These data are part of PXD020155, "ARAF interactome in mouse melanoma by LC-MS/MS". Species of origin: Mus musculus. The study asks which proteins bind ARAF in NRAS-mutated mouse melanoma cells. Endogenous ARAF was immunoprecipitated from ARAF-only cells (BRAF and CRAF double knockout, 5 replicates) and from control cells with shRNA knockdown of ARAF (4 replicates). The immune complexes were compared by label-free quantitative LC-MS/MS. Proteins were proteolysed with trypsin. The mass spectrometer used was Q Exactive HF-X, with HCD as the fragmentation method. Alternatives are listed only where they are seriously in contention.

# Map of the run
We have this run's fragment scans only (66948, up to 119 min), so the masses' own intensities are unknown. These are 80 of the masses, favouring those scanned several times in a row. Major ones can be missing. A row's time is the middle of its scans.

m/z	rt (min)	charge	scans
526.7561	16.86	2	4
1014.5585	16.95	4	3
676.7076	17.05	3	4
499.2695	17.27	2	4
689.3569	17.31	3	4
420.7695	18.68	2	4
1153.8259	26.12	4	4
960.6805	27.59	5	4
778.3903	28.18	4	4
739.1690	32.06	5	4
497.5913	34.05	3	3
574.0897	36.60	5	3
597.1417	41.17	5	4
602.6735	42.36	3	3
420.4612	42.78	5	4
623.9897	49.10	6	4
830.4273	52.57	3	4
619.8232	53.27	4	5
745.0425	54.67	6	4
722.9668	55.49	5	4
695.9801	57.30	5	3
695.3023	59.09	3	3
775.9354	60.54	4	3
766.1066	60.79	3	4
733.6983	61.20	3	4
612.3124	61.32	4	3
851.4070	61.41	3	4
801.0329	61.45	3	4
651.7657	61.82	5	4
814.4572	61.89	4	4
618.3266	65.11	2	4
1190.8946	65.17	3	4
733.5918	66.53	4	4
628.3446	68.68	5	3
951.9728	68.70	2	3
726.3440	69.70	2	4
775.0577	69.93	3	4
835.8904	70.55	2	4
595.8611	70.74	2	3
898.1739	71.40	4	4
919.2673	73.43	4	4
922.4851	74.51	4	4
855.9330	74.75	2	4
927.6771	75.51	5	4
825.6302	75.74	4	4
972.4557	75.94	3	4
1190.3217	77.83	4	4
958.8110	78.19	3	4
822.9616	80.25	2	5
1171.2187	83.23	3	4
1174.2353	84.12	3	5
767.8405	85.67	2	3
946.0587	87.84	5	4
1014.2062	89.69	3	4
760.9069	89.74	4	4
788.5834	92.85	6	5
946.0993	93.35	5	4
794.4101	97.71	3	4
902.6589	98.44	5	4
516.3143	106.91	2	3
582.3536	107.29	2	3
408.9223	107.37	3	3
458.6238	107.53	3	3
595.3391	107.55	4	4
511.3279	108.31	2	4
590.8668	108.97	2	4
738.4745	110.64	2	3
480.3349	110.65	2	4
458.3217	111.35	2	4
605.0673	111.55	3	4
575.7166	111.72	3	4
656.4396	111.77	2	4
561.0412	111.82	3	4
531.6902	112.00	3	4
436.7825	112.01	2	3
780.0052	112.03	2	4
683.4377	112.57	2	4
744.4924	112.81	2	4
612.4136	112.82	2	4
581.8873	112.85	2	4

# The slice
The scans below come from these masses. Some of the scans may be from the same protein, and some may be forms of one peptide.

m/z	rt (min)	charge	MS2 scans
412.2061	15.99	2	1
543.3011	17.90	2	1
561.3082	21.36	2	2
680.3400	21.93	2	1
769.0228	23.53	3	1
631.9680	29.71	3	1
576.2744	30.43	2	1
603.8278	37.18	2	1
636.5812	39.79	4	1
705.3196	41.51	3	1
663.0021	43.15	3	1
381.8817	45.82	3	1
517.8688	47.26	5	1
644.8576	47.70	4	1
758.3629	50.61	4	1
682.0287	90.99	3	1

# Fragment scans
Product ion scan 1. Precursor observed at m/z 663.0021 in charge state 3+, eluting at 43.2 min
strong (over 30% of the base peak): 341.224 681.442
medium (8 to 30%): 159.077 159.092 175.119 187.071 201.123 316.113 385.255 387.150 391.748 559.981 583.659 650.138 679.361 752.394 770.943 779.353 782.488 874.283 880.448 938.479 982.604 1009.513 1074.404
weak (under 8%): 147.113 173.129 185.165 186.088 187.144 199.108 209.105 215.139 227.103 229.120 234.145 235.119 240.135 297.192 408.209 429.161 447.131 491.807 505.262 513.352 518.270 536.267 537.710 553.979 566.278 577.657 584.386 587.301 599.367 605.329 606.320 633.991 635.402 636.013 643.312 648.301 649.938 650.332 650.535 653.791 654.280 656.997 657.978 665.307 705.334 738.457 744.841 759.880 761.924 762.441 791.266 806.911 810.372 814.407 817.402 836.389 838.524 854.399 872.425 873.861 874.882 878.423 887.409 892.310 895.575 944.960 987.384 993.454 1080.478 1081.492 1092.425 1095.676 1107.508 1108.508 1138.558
Peak assignments: y1 (175.119) | y8 (878.423) | y14^2 (759.880) | y16^3 (587.301) | b2 (227.103) | b7 (752.394) | b8 (880.448) | b9 (1009.513) | b9^2 (505.262) | b16-NH3^2 (854.399) | a2 (199.108) | precursor-NH3^3 (656.997)
Possible sequences: {"EPIQRGAQEVSVDSEVSR picked at isotope +1": "45%", "something else": "55%"}

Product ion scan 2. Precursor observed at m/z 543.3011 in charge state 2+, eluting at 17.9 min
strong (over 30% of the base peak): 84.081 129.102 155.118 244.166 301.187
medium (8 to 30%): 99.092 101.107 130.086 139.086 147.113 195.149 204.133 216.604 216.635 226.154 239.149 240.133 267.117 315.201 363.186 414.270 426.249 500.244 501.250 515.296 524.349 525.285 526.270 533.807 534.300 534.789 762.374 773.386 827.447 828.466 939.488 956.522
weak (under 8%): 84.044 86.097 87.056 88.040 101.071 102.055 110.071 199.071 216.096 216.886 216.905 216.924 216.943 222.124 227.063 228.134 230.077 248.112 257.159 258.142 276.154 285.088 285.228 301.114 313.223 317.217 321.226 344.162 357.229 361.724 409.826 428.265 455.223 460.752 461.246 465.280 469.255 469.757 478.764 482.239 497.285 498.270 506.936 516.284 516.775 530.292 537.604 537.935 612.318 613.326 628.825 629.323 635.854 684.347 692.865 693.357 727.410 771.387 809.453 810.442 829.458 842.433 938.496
Peak assignments: y1 (147.113) | y2 (276.154) | y3 (363.186) | y7 (828.466) | b2 (258.142) | b7 (810.442) | b8 (939.488) | y1-H2O (129.102) | y1-NH3 (130.086) | b2-H2O (240.133) | b8-H2O^2 (461.246) | a1 (101.107) | precursor-H2O^2 (534.300) | precursor-NH3^2 (534.789) | Imm-E-H2O (84.044) | Imm-K-NH3 (84.081) | Imm-L/I (86.097) | Imm-E (102.055) | Imm-H (110.071)
Possible sequences: {"KEKHLSSEK": "85%", "something else": "15%"}

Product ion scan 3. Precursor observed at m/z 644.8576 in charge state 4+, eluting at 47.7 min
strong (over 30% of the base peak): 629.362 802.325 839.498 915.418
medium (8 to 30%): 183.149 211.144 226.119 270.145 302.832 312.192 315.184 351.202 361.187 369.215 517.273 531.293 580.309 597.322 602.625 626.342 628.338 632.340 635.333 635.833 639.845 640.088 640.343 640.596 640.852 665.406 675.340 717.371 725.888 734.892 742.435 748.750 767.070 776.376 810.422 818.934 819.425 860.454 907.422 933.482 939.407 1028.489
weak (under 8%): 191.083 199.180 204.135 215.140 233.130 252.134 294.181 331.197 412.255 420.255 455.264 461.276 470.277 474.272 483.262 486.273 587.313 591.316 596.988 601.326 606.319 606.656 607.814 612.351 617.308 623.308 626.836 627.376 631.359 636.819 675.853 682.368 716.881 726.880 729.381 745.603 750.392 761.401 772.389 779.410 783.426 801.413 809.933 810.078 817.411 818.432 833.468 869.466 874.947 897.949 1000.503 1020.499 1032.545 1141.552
Peak assignments: y5 (461.276) | y7 (629.362) | y7^2 (315.184) | y8 (742.435) | y9 (839.498) | y9^2 (420.255) | b6 (772.389) | b10^2 (591.316) | b11^2 (640.852) | b13^2 (734.892) | b14^2 (783.426) | b15^2 (818.934) | b16^2 (869.466) | b19^3 (682.368) | y14-H2O^2 (639.845) | b11-NH3^2 (632.340) | b13-H2O^2 (725.888) | b15-H2O^2 (809.933) | b15-NH3^2 (810.422) | b16-H2O^2 (860.454) | precursor-H2O^4 (640.343) | precursor-NH3^4 (640.596) | PAG internal (226.119) | PAT-H2O internal (252.134) | PAT internal (270.145) | TPL-H2O internal (294.181) | TPL internal (312.192) | QALV internal (412.255)
Possible sequences: {"QTEREKPQALVTSPATPLPAGSGIK": "90%"}

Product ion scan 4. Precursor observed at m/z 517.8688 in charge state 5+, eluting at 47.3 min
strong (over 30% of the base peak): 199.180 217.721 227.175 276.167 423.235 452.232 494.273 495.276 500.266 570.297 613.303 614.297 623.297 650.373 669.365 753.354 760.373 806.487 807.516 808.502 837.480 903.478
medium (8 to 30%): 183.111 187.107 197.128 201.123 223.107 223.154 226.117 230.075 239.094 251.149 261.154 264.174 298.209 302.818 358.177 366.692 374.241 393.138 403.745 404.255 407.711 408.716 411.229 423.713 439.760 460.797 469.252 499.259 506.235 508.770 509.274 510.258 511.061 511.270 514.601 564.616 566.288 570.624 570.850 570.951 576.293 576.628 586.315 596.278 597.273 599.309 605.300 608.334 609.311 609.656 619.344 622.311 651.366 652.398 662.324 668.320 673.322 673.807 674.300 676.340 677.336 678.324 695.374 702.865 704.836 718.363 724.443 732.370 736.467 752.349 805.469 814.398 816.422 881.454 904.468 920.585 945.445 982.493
Peak assignments: y2 (261.154) | y3 (374.241) | y6 (695.374) | y7 (881.454) | y8 (982.493) | y12^2 (702.865) | y13^3 (514.601) | y15^3 (576.293) | y16^3 (609.311) | b4 (499.259) | b5 (613.303) | b6 (760.373) | y4-NH3 (494.273) | y16-H2O^2 (904.468) | b5-NH3 (596.278) | a6 (732.370) | y15^3+i (576.628)
Possible sequences: {"QRVDNFVANHLATHTWSPHLNK": "99%"}

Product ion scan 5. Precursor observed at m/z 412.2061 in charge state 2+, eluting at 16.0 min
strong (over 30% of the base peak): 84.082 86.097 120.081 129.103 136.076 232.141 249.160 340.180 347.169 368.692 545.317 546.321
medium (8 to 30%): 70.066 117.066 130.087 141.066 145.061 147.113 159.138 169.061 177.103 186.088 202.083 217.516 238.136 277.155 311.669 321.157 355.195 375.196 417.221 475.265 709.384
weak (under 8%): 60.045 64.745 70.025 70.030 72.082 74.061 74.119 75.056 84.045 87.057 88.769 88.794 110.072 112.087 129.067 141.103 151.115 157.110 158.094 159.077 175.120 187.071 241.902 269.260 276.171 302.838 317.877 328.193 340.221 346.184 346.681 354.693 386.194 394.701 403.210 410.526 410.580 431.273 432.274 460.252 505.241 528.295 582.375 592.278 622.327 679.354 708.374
Peak assignments: y1 (175.120) | y2 (232.141) | y3 (347.169) | y4 (475.265) | y4^2 (238.136) | y5 (622.327) | y5^2 (311.669) | y6 (679.354) | y6^2 (340.180) | y7^2 (368.692) | b2 (145.061) | b3 (202.083) | b6 (592.278) | y1-H2O (157.110) | y1-NH3 (158.094) | a1 (60.045) | a2 (117.066) | Imm-K-NH3 (84.082) | Imm-R-NH3 (112.087) | Imm-F (120.081)
Possible sequences: {"SGGFKDGR": "99%"}

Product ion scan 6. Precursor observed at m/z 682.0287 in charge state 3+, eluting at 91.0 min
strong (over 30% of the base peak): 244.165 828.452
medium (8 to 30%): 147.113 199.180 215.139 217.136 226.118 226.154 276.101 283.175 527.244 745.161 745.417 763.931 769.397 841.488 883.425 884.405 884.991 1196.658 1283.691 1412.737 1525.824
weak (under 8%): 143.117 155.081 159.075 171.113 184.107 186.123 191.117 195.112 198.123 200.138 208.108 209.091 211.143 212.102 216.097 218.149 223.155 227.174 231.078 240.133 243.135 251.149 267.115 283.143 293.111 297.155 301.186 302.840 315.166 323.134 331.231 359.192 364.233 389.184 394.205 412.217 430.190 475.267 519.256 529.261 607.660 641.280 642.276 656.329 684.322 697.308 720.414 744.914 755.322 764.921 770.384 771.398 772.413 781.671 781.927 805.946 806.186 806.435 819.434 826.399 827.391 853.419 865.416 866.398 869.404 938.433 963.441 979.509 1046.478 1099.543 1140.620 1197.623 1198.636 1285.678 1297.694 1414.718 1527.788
Peak assignments: y1 (147.113) | y2 (244.165) | y3 (359.192) | y7 (772.413) | y13^2 (720.414) | y14^2 (763.931) | y15^2 (828.452) | y16^2 (884.991) | b3 (276.101) | b4 (389.184) | y2-H2O (226.154) | SQV-H2O internal (297.155) | SQV internal (315.166)
Possible sequences: {"SGMLESGIDRIISQVVDPK": "99%"}

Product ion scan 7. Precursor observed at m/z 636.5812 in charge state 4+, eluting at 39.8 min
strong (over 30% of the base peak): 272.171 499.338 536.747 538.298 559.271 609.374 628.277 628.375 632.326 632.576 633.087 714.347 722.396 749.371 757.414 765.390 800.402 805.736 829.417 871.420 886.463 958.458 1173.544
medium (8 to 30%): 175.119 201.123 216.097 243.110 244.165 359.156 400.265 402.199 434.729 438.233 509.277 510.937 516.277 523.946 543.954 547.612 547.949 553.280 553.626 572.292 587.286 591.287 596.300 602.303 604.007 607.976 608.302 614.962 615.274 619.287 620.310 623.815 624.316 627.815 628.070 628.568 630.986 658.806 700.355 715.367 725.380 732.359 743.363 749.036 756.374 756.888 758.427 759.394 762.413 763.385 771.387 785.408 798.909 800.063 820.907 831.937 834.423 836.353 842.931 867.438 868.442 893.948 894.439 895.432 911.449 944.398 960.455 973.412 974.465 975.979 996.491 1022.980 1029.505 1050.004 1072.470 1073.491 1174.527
Peak assignments: y2 (244.165) | y3 (400.265) | y4 (499.338) | y5 (628.375) | y6 (757.414) | y7 (886.463) | y13^2 (785.408) | y13^3 (523.946) | y14^2 (842.931) | y15^2 (911.449) | y15^3 (607.976) | y16^2 (975.979) | y18^3 (749.036) | y20^3 (805.736) | b6 (722.396) | b8 (974.465) | b13^2 (765.390) | b14^2 (829.417) | b14^3 (553.280) | b15^2 (893.948) | b15^3 (596.300) | b16^2 (958.458) | b17^2 (1022.980) | y7-H2O (868.442) | y7-H2O^2 (434.729) | y14-NH3^2 (834.423) | b13-NH3^2 (756.888) | b14-NH3^2 (820.907) | precursor-NH3^4 (632.326) | TQE internal (359.156) | precursor-NH3^4+i (632.576) | y18^3+i (749.371)
Possible sequences: {"KGLFFEHDLRGQTQEEEVRPK": "99%"}

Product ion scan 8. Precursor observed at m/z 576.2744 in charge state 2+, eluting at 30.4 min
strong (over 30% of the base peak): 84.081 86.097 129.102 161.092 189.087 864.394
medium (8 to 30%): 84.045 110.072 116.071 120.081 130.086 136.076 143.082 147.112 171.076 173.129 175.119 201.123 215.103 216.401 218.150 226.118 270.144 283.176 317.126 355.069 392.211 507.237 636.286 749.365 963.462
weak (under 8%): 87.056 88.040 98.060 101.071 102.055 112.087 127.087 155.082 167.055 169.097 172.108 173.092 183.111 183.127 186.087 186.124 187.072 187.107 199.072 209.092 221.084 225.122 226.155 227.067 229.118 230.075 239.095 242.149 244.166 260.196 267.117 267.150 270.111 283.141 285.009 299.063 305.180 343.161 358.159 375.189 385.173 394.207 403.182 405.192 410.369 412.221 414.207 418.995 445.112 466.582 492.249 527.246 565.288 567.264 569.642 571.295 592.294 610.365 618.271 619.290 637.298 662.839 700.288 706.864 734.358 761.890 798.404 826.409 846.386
Peak assignments: y1 (147.112) | y2 (218.150) | y3 (305.180) | y4 (392.211) | y5 (507.237) | y6 (636.286) | y7 (749.365) | y7^2 (375.189) | y8 (864.394) | y9 (963.462) | b2 (189.087) | b4 (403.182) | y1-H2O (129.102) | y1-NH3 (130.086) | y2-NH3 (201.123) | y6-H2O (618.271) | y8-H2O (846.386) | b2-H2O (171.076) | b3-H2O (270.144) | b4-H2O (385.173) | a2 (161.092) | precursor-H2O^2 (567.264) | DLE internal (358.159) | Imm-E-H2O (84.045) | Imm-K-NH3 (84.081) | Imm-L/I (86.097) | Imm-D (88.040) | Imm-E (102.055)
Possible sequences: {"STVDLEDSSAK": "99%"}

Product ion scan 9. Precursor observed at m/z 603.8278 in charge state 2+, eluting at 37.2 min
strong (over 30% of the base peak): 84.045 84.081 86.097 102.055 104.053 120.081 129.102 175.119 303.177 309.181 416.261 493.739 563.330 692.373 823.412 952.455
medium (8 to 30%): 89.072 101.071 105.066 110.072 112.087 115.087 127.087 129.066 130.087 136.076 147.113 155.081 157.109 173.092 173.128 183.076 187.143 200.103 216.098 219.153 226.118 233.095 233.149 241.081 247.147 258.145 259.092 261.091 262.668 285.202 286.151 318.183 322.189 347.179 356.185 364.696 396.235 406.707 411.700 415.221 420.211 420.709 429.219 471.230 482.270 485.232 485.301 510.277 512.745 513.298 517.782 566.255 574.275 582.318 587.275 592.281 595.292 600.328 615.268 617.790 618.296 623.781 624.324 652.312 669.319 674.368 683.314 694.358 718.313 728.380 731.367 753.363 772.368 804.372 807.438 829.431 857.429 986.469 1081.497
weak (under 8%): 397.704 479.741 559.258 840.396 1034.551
Peak assignments: y1 (175.119) | y2 (322.189) | y4 (566.255) | y5 (694.358) | y6 (807.438) | y8^2 (482.270) | y9 (1034.551) | y9^2 (517.782) | b2 (173.092) | b6 (513.298) | y1-H2O (157.109) | b2-H2O (155.081) | b3-H2O (226.118) | Imm-E-H2O (84.045) | Imm-K-NH3 (84.081) | Imm-L/I (86.097) | Imm-E (102.055) | Imm-R-NH3 (112.087) | Imm-F (120.081)
Possible sequences: {"ATAGVLKDEFR": "90%"}
Likely also present: RKPMSQEEMEFIQR (3+), giving b2 (285.202) | y2 (303.177) | y3 (416.261) | y4 (563.330) | b5 (600.328) | y5 (692.373) | y6 (823.412) | b7 (857.429) | y7 (952.455) | b8 (986.469) | y8 (1081.497)

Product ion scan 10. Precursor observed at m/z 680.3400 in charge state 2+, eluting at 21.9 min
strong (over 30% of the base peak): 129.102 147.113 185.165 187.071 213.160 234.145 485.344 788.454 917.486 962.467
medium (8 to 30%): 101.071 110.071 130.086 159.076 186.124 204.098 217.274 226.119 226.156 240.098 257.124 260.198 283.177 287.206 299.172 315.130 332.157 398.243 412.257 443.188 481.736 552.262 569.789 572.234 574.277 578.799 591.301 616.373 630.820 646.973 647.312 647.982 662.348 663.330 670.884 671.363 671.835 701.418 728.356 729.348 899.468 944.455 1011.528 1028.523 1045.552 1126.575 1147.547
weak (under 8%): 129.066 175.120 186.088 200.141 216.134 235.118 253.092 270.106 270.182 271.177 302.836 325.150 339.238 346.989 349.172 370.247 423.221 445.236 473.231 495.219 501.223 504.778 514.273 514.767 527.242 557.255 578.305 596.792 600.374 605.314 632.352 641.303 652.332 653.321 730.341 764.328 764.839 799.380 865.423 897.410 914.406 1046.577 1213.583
Peak assignments: y1 (147.113) | y2 (260.198) | y4 (485.344) | y5 (600.374) | y6 (701.418) | y7 (788.454) | y8 (917.486) | y9 (1045.552) | b2 (187.071) | b3 (315.130) | b4 (443.188) | b5 (572.234) | b11 (1213.583) | y1-H2O (129.102) | y1-NH3 (130.086) | y9-NH3 (1028.523) | y9-H2O^2 (514.273) | y9-NH3^2 (514.767) | y10-H2O^2 (578.305) | y10-NH3^2 (578.799) | a2 (159.076) | precursor-NH3^2 (671.835) | PKI internal (339.238) | Imm-Q (101.071)
Possible sequences: {"DAQQESTDPKIK": "99%"}
Likely also present: VLGQPHHELDSK (2+), giving b2 (213.160) | y2 (234.145) | b3 (270.182) | y3 (349.172) | b4 (398.243) | y5 (591.301) | b6 (632.352) | y6 (728.356) | y8 (962.467) | y10 (1147.547)

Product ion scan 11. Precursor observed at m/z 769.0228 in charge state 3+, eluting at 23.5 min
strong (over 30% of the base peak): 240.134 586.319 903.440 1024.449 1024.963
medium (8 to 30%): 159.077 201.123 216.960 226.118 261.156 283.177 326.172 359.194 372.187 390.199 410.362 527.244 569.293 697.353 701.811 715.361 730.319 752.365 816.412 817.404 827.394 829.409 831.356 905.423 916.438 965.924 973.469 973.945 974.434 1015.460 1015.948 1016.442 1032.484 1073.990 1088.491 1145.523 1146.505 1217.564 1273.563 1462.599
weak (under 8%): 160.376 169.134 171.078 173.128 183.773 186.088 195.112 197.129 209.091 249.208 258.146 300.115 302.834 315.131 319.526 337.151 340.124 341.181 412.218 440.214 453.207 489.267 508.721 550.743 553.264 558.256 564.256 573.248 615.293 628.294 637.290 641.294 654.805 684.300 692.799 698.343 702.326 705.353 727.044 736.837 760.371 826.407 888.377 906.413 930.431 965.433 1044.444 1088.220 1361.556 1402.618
Peak assignments: y2 (261.156) | y3 (390.199) | y4 (489.267) | y5 (586.319) | y6 (715.361) | y7 (816.412) | y8 (903.440) | y9 (1032.484) | y11 (1217.564) | y18^2 (973.945) | y19^2 (1024.449) | y20^2 (1073.990) | b2 (159.077) | b3 (258.146) | b4 (359.194) | b8 (829.409) | b9 (916.438) | b10 (973.469) | b11 (1088.491) | b12 (1145.523) | b13 (1273.563) | b13^2 (637.290) | b14 (1402.618) | b14^2 (701.811) | y3-H2O (372.187) | y5-NH3 (569.293) | y6-H2O (697.353) | y6-NH3 (698.343) | y9-NH3 (1015.460) | y14-NH3^2 (730.319) | y18-NH3^2 (965.433) | y19-NH3^2 (1015.948) | b3-H2O (240.134) | b4-H2O (341.181) | b6-H2O (527.244) | b12-H2O^2 (564.256) | b13-H2O^2 (628.294) | b14-H2O^2 (692.799) | PV-CO internal (169.134) | TV-CO internal (173.128) | GQ internal (186.088) | PV internal (197.129) | TV internal (201.123) | GQE internal (315.131) | EPV internal (326.172) | PVEN internal (440.214) | y19-NH3^2+i (1016.442)
Possible sequences: {"GTVTGERQSGDGQESTEPVENK": "99%"}

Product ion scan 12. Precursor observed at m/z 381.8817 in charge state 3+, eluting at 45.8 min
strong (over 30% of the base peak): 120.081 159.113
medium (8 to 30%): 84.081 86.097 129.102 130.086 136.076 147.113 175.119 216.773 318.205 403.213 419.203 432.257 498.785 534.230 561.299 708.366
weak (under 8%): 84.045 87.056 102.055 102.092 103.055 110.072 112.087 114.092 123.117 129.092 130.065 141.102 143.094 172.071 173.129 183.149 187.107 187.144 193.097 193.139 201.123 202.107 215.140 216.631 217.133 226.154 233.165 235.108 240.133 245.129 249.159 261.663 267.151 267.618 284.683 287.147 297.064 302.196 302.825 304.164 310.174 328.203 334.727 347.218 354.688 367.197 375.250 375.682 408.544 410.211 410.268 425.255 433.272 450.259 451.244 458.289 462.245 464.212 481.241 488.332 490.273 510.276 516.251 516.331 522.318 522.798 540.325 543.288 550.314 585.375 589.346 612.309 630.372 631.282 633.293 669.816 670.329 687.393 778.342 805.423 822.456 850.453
Peak assignments: y1 (147.113) | y2 (310.174) | y3 (367.197) | y4 (481.241) | y7^2 (425.255) | y8^2 (498.785) | b3 (451.244) | b4 (550.314) | y1-H2O (129.102) | y1-NH3 (130.086) | y4-NH3 (464.212) | y8-NH3^2 (490.273) | a2 (267.151) | a4 (522.318) | FRVL internal (516.331) | Imm-K-NH3 (84.081) | Imm-L/I (86.097) | Imm-N (87.056) | Imm-R-NH3 (112.087) | Imm-F (120.081) | Imm-Y (136.076)
Possible sequences: {"FFRVLNGYK": "99%"}
Likely also present: SVDFRDPFEKER (4+), giving y1 (175.119) | b2 (187.107) | y2 (304.164) | y3 (432.257) | y4 (561.299) | y5 (708.366) | y6 (805.423)

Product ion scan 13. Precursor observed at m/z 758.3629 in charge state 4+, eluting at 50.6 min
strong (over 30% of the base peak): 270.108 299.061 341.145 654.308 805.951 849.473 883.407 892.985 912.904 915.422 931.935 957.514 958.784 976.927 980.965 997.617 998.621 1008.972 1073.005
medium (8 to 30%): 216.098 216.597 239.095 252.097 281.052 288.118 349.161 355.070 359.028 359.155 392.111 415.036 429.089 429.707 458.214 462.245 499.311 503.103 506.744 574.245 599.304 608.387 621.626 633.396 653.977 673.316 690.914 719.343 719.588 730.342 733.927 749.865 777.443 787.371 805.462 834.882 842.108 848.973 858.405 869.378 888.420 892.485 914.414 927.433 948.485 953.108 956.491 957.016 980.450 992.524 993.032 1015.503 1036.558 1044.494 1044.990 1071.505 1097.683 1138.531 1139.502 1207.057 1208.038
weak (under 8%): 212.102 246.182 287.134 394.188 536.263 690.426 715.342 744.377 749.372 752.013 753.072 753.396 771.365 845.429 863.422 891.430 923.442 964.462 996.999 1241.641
Peak assignments: y14^2 (834.882) | y15^2 (883.407) | y16^2 (931.935) | y16^3 (621.626) | y17^2 (980.450) | y17^3 (653.977) | y18^2 (1008.972) | y19^2 (1044.494) | y20^2 (1073.005) | y21^2 (1138.531) | y22^2 (1207.057) | y24^3 (888.420) | y26^3 (958.784) | y26^4 (719.343) | b11 (1071.505) | b11^2 (536.263) | b14-NH3^2 (673.316) | PNH internal (349.161) | PNHI internal (462.245) | PNHIH internal (599.304) | PNHIHM internal (730.342) | y17^3+i (654.308) | y26^4+i (719.588) | y19^2+i (1044.990)
Possible sequences: {"GVPNHIHMGAGPPPQFNRMEEMGVQSGR": "90%"}

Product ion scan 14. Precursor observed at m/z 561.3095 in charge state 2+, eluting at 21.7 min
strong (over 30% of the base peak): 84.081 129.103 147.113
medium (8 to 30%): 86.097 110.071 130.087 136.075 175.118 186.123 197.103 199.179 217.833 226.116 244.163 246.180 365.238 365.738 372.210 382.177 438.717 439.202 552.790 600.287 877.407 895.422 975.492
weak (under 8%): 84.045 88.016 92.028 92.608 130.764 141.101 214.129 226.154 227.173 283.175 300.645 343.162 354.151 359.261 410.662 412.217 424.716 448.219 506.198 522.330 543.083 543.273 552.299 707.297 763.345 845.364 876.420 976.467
Peak assignments: y1 (147.113) | y2 (246.180) | y3 (359.261) | y4 (522.330) | b2 (186.123) | b5 (600.287) | b5^2 (300.645) | b6 (763.345) | b6^2 (382.177) | b7 (876.420) | b7^2 (438.717) | b8 (975.492) | y1-H2O (129.103) | y1-NH3 (130.087) | y8-NH3 (976.467) | precursor-H2O^2 (552.299) | precursor-NH3^2 (552.790) | Imm-K-NH3 (84.081) | Imm-L/I (86.097) | Imm-H (110.071) | Imm-Y (136.075)
Possible sequences: {"KGNYHYLVK": "99%"}

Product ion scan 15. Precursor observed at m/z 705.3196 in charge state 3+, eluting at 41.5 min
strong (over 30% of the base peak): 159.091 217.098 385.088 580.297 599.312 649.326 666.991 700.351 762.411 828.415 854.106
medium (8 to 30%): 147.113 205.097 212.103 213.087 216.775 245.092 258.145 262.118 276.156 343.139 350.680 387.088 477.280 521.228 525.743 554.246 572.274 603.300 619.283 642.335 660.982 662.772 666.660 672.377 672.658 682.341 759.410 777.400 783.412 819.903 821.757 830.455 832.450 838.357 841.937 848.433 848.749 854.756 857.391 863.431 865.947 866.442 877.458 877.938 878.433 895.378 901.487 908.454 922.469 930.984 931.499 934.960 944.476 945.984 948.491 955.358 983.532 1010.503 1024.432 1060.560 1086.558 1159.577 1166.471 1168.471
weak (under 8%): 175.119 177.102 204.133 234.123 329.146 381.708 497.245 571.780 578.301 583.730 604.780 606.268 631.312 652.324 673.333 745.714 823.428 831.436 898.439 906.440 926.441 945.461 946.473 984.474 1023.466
Peak assignments: y1 (147.113) | y4 (477.280) | y6 (649.326) | y7 (762.411) | y7^2 (381.708) | y8 (948.491) | y10 (1159.577) | y10^2 (580.297) | y14^2 (828.415) | b2 (205.097) | b8 (955.358) | b10 (1166.471) | b10^2 (583.730) | y6-H2O (631.312) | y10-NH3^2 (571.780) | y14-NH3^2 (819.903) | y16-H3PO4^2 (906.440) | y17-H3PO4^2 (934.960) | b8-H3PO4 (857.391) | a2 (177.102) | precursor-H3PO4^3 (672.658) | PQRD internal (497.245) | Imm-W (159.091)
Possible sequences: {"FGSS[Phospho]PQRDPNWIGDRSSK": "80%", "FGS[Phospho]SPQRDPNWIGDRSSK": "20%"}
The doubt is over which residue is modified.

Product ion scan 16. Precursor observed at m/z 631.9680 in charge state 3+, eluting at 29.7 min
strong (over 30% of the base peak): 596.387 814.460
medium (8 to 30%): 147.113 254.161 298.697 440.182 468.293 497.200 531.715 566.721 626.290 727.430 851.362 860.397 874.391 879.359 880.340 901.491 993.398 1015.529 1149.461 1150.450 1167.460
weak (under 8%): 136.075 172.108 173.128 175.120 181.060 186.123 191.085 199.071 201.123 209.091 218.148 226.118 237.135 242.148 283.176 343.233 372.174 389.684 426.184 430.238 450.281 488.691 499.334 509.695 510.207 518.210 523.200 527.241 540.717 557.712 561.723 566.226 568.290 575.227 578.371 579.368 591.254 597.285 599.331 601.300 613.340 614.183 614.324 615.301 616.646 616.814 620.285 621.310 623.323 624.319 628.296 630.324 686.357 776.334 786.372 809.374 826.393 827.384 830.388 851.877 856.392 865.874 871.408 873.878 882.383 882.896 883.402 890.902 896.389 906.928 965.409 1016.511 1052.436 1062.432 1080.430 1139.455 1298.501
Peak assignments: nothing assigned
Possible sequences: unidentified

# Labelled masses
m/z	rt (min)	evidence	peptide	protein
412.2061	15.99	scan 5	SGGFKDGR	Casc3
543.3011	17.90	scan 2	KEKHLSSEK	Bod1l
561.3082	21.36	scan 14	KGNYHYLVK	Chd3
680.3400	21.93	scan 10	DAQQESTDPKIK	Bod1l
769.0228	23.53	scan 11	GTVTGERQSGDGQESTEPVENK	Casc3
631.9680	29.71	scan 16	unknown	-
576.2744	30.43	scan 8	STVDLEDSSAK	Bod1l
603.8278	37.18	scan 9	ATAGVLKDEFR	Bod1l
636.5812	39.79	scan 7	KGLFFEHDLRGQTQEEEVRPK	Casc3
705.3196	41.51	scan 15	FGSS[Phospho]PQRDPNWIGDRSSK (site uncertain)	Casc3
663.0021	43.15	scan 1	EPIQRGAQEVSVDSEVSR picked at isotope +1 (only a guess)	Bod1l, if the peptide is right
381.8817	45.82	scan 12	FFRVLNGYK	Chd3
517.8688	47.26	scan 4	QRVDNFVANHLATHTWSPHLNK	Bod1l
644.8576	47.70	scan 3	QTEREKPQALVTSPATPLPAGSGIK	Cfdp1
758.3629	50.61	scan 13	GVPNHIHMGAGPPPQFNRMEEMGVQSGR	Casc3
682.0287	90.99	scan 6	SGMLESGIDRIISQVVDPK	Bod1l

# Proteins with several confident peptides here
- Scans 2, 4, 6, 8, 9 and 10: 6 peptides of Biorientation of chromosomes in cell division protein 1-like 1 (Bod1l, E9Q6J5). These scans cover residues 87-108, 122-140, 304-315, 535-545, 821-829 and 1152-1162 of its 3032 residues. Scan 1 may belong here too.
- Scans 5, 7, 11, 13 and 15: 5 peptides of Protein CASC3 (Casc3, Q8K3W3). These scans cover residues 137-158, 182-202, 260-277, 313-320 and 486-513 of its 698 residues.
- Scans 12 and 14: 2 peptides of Chromodomain helicase DNA binding protein 3 (Chd3, B1AR17). These scans cover residues 696-704 and 947-955 of its 2055 residues.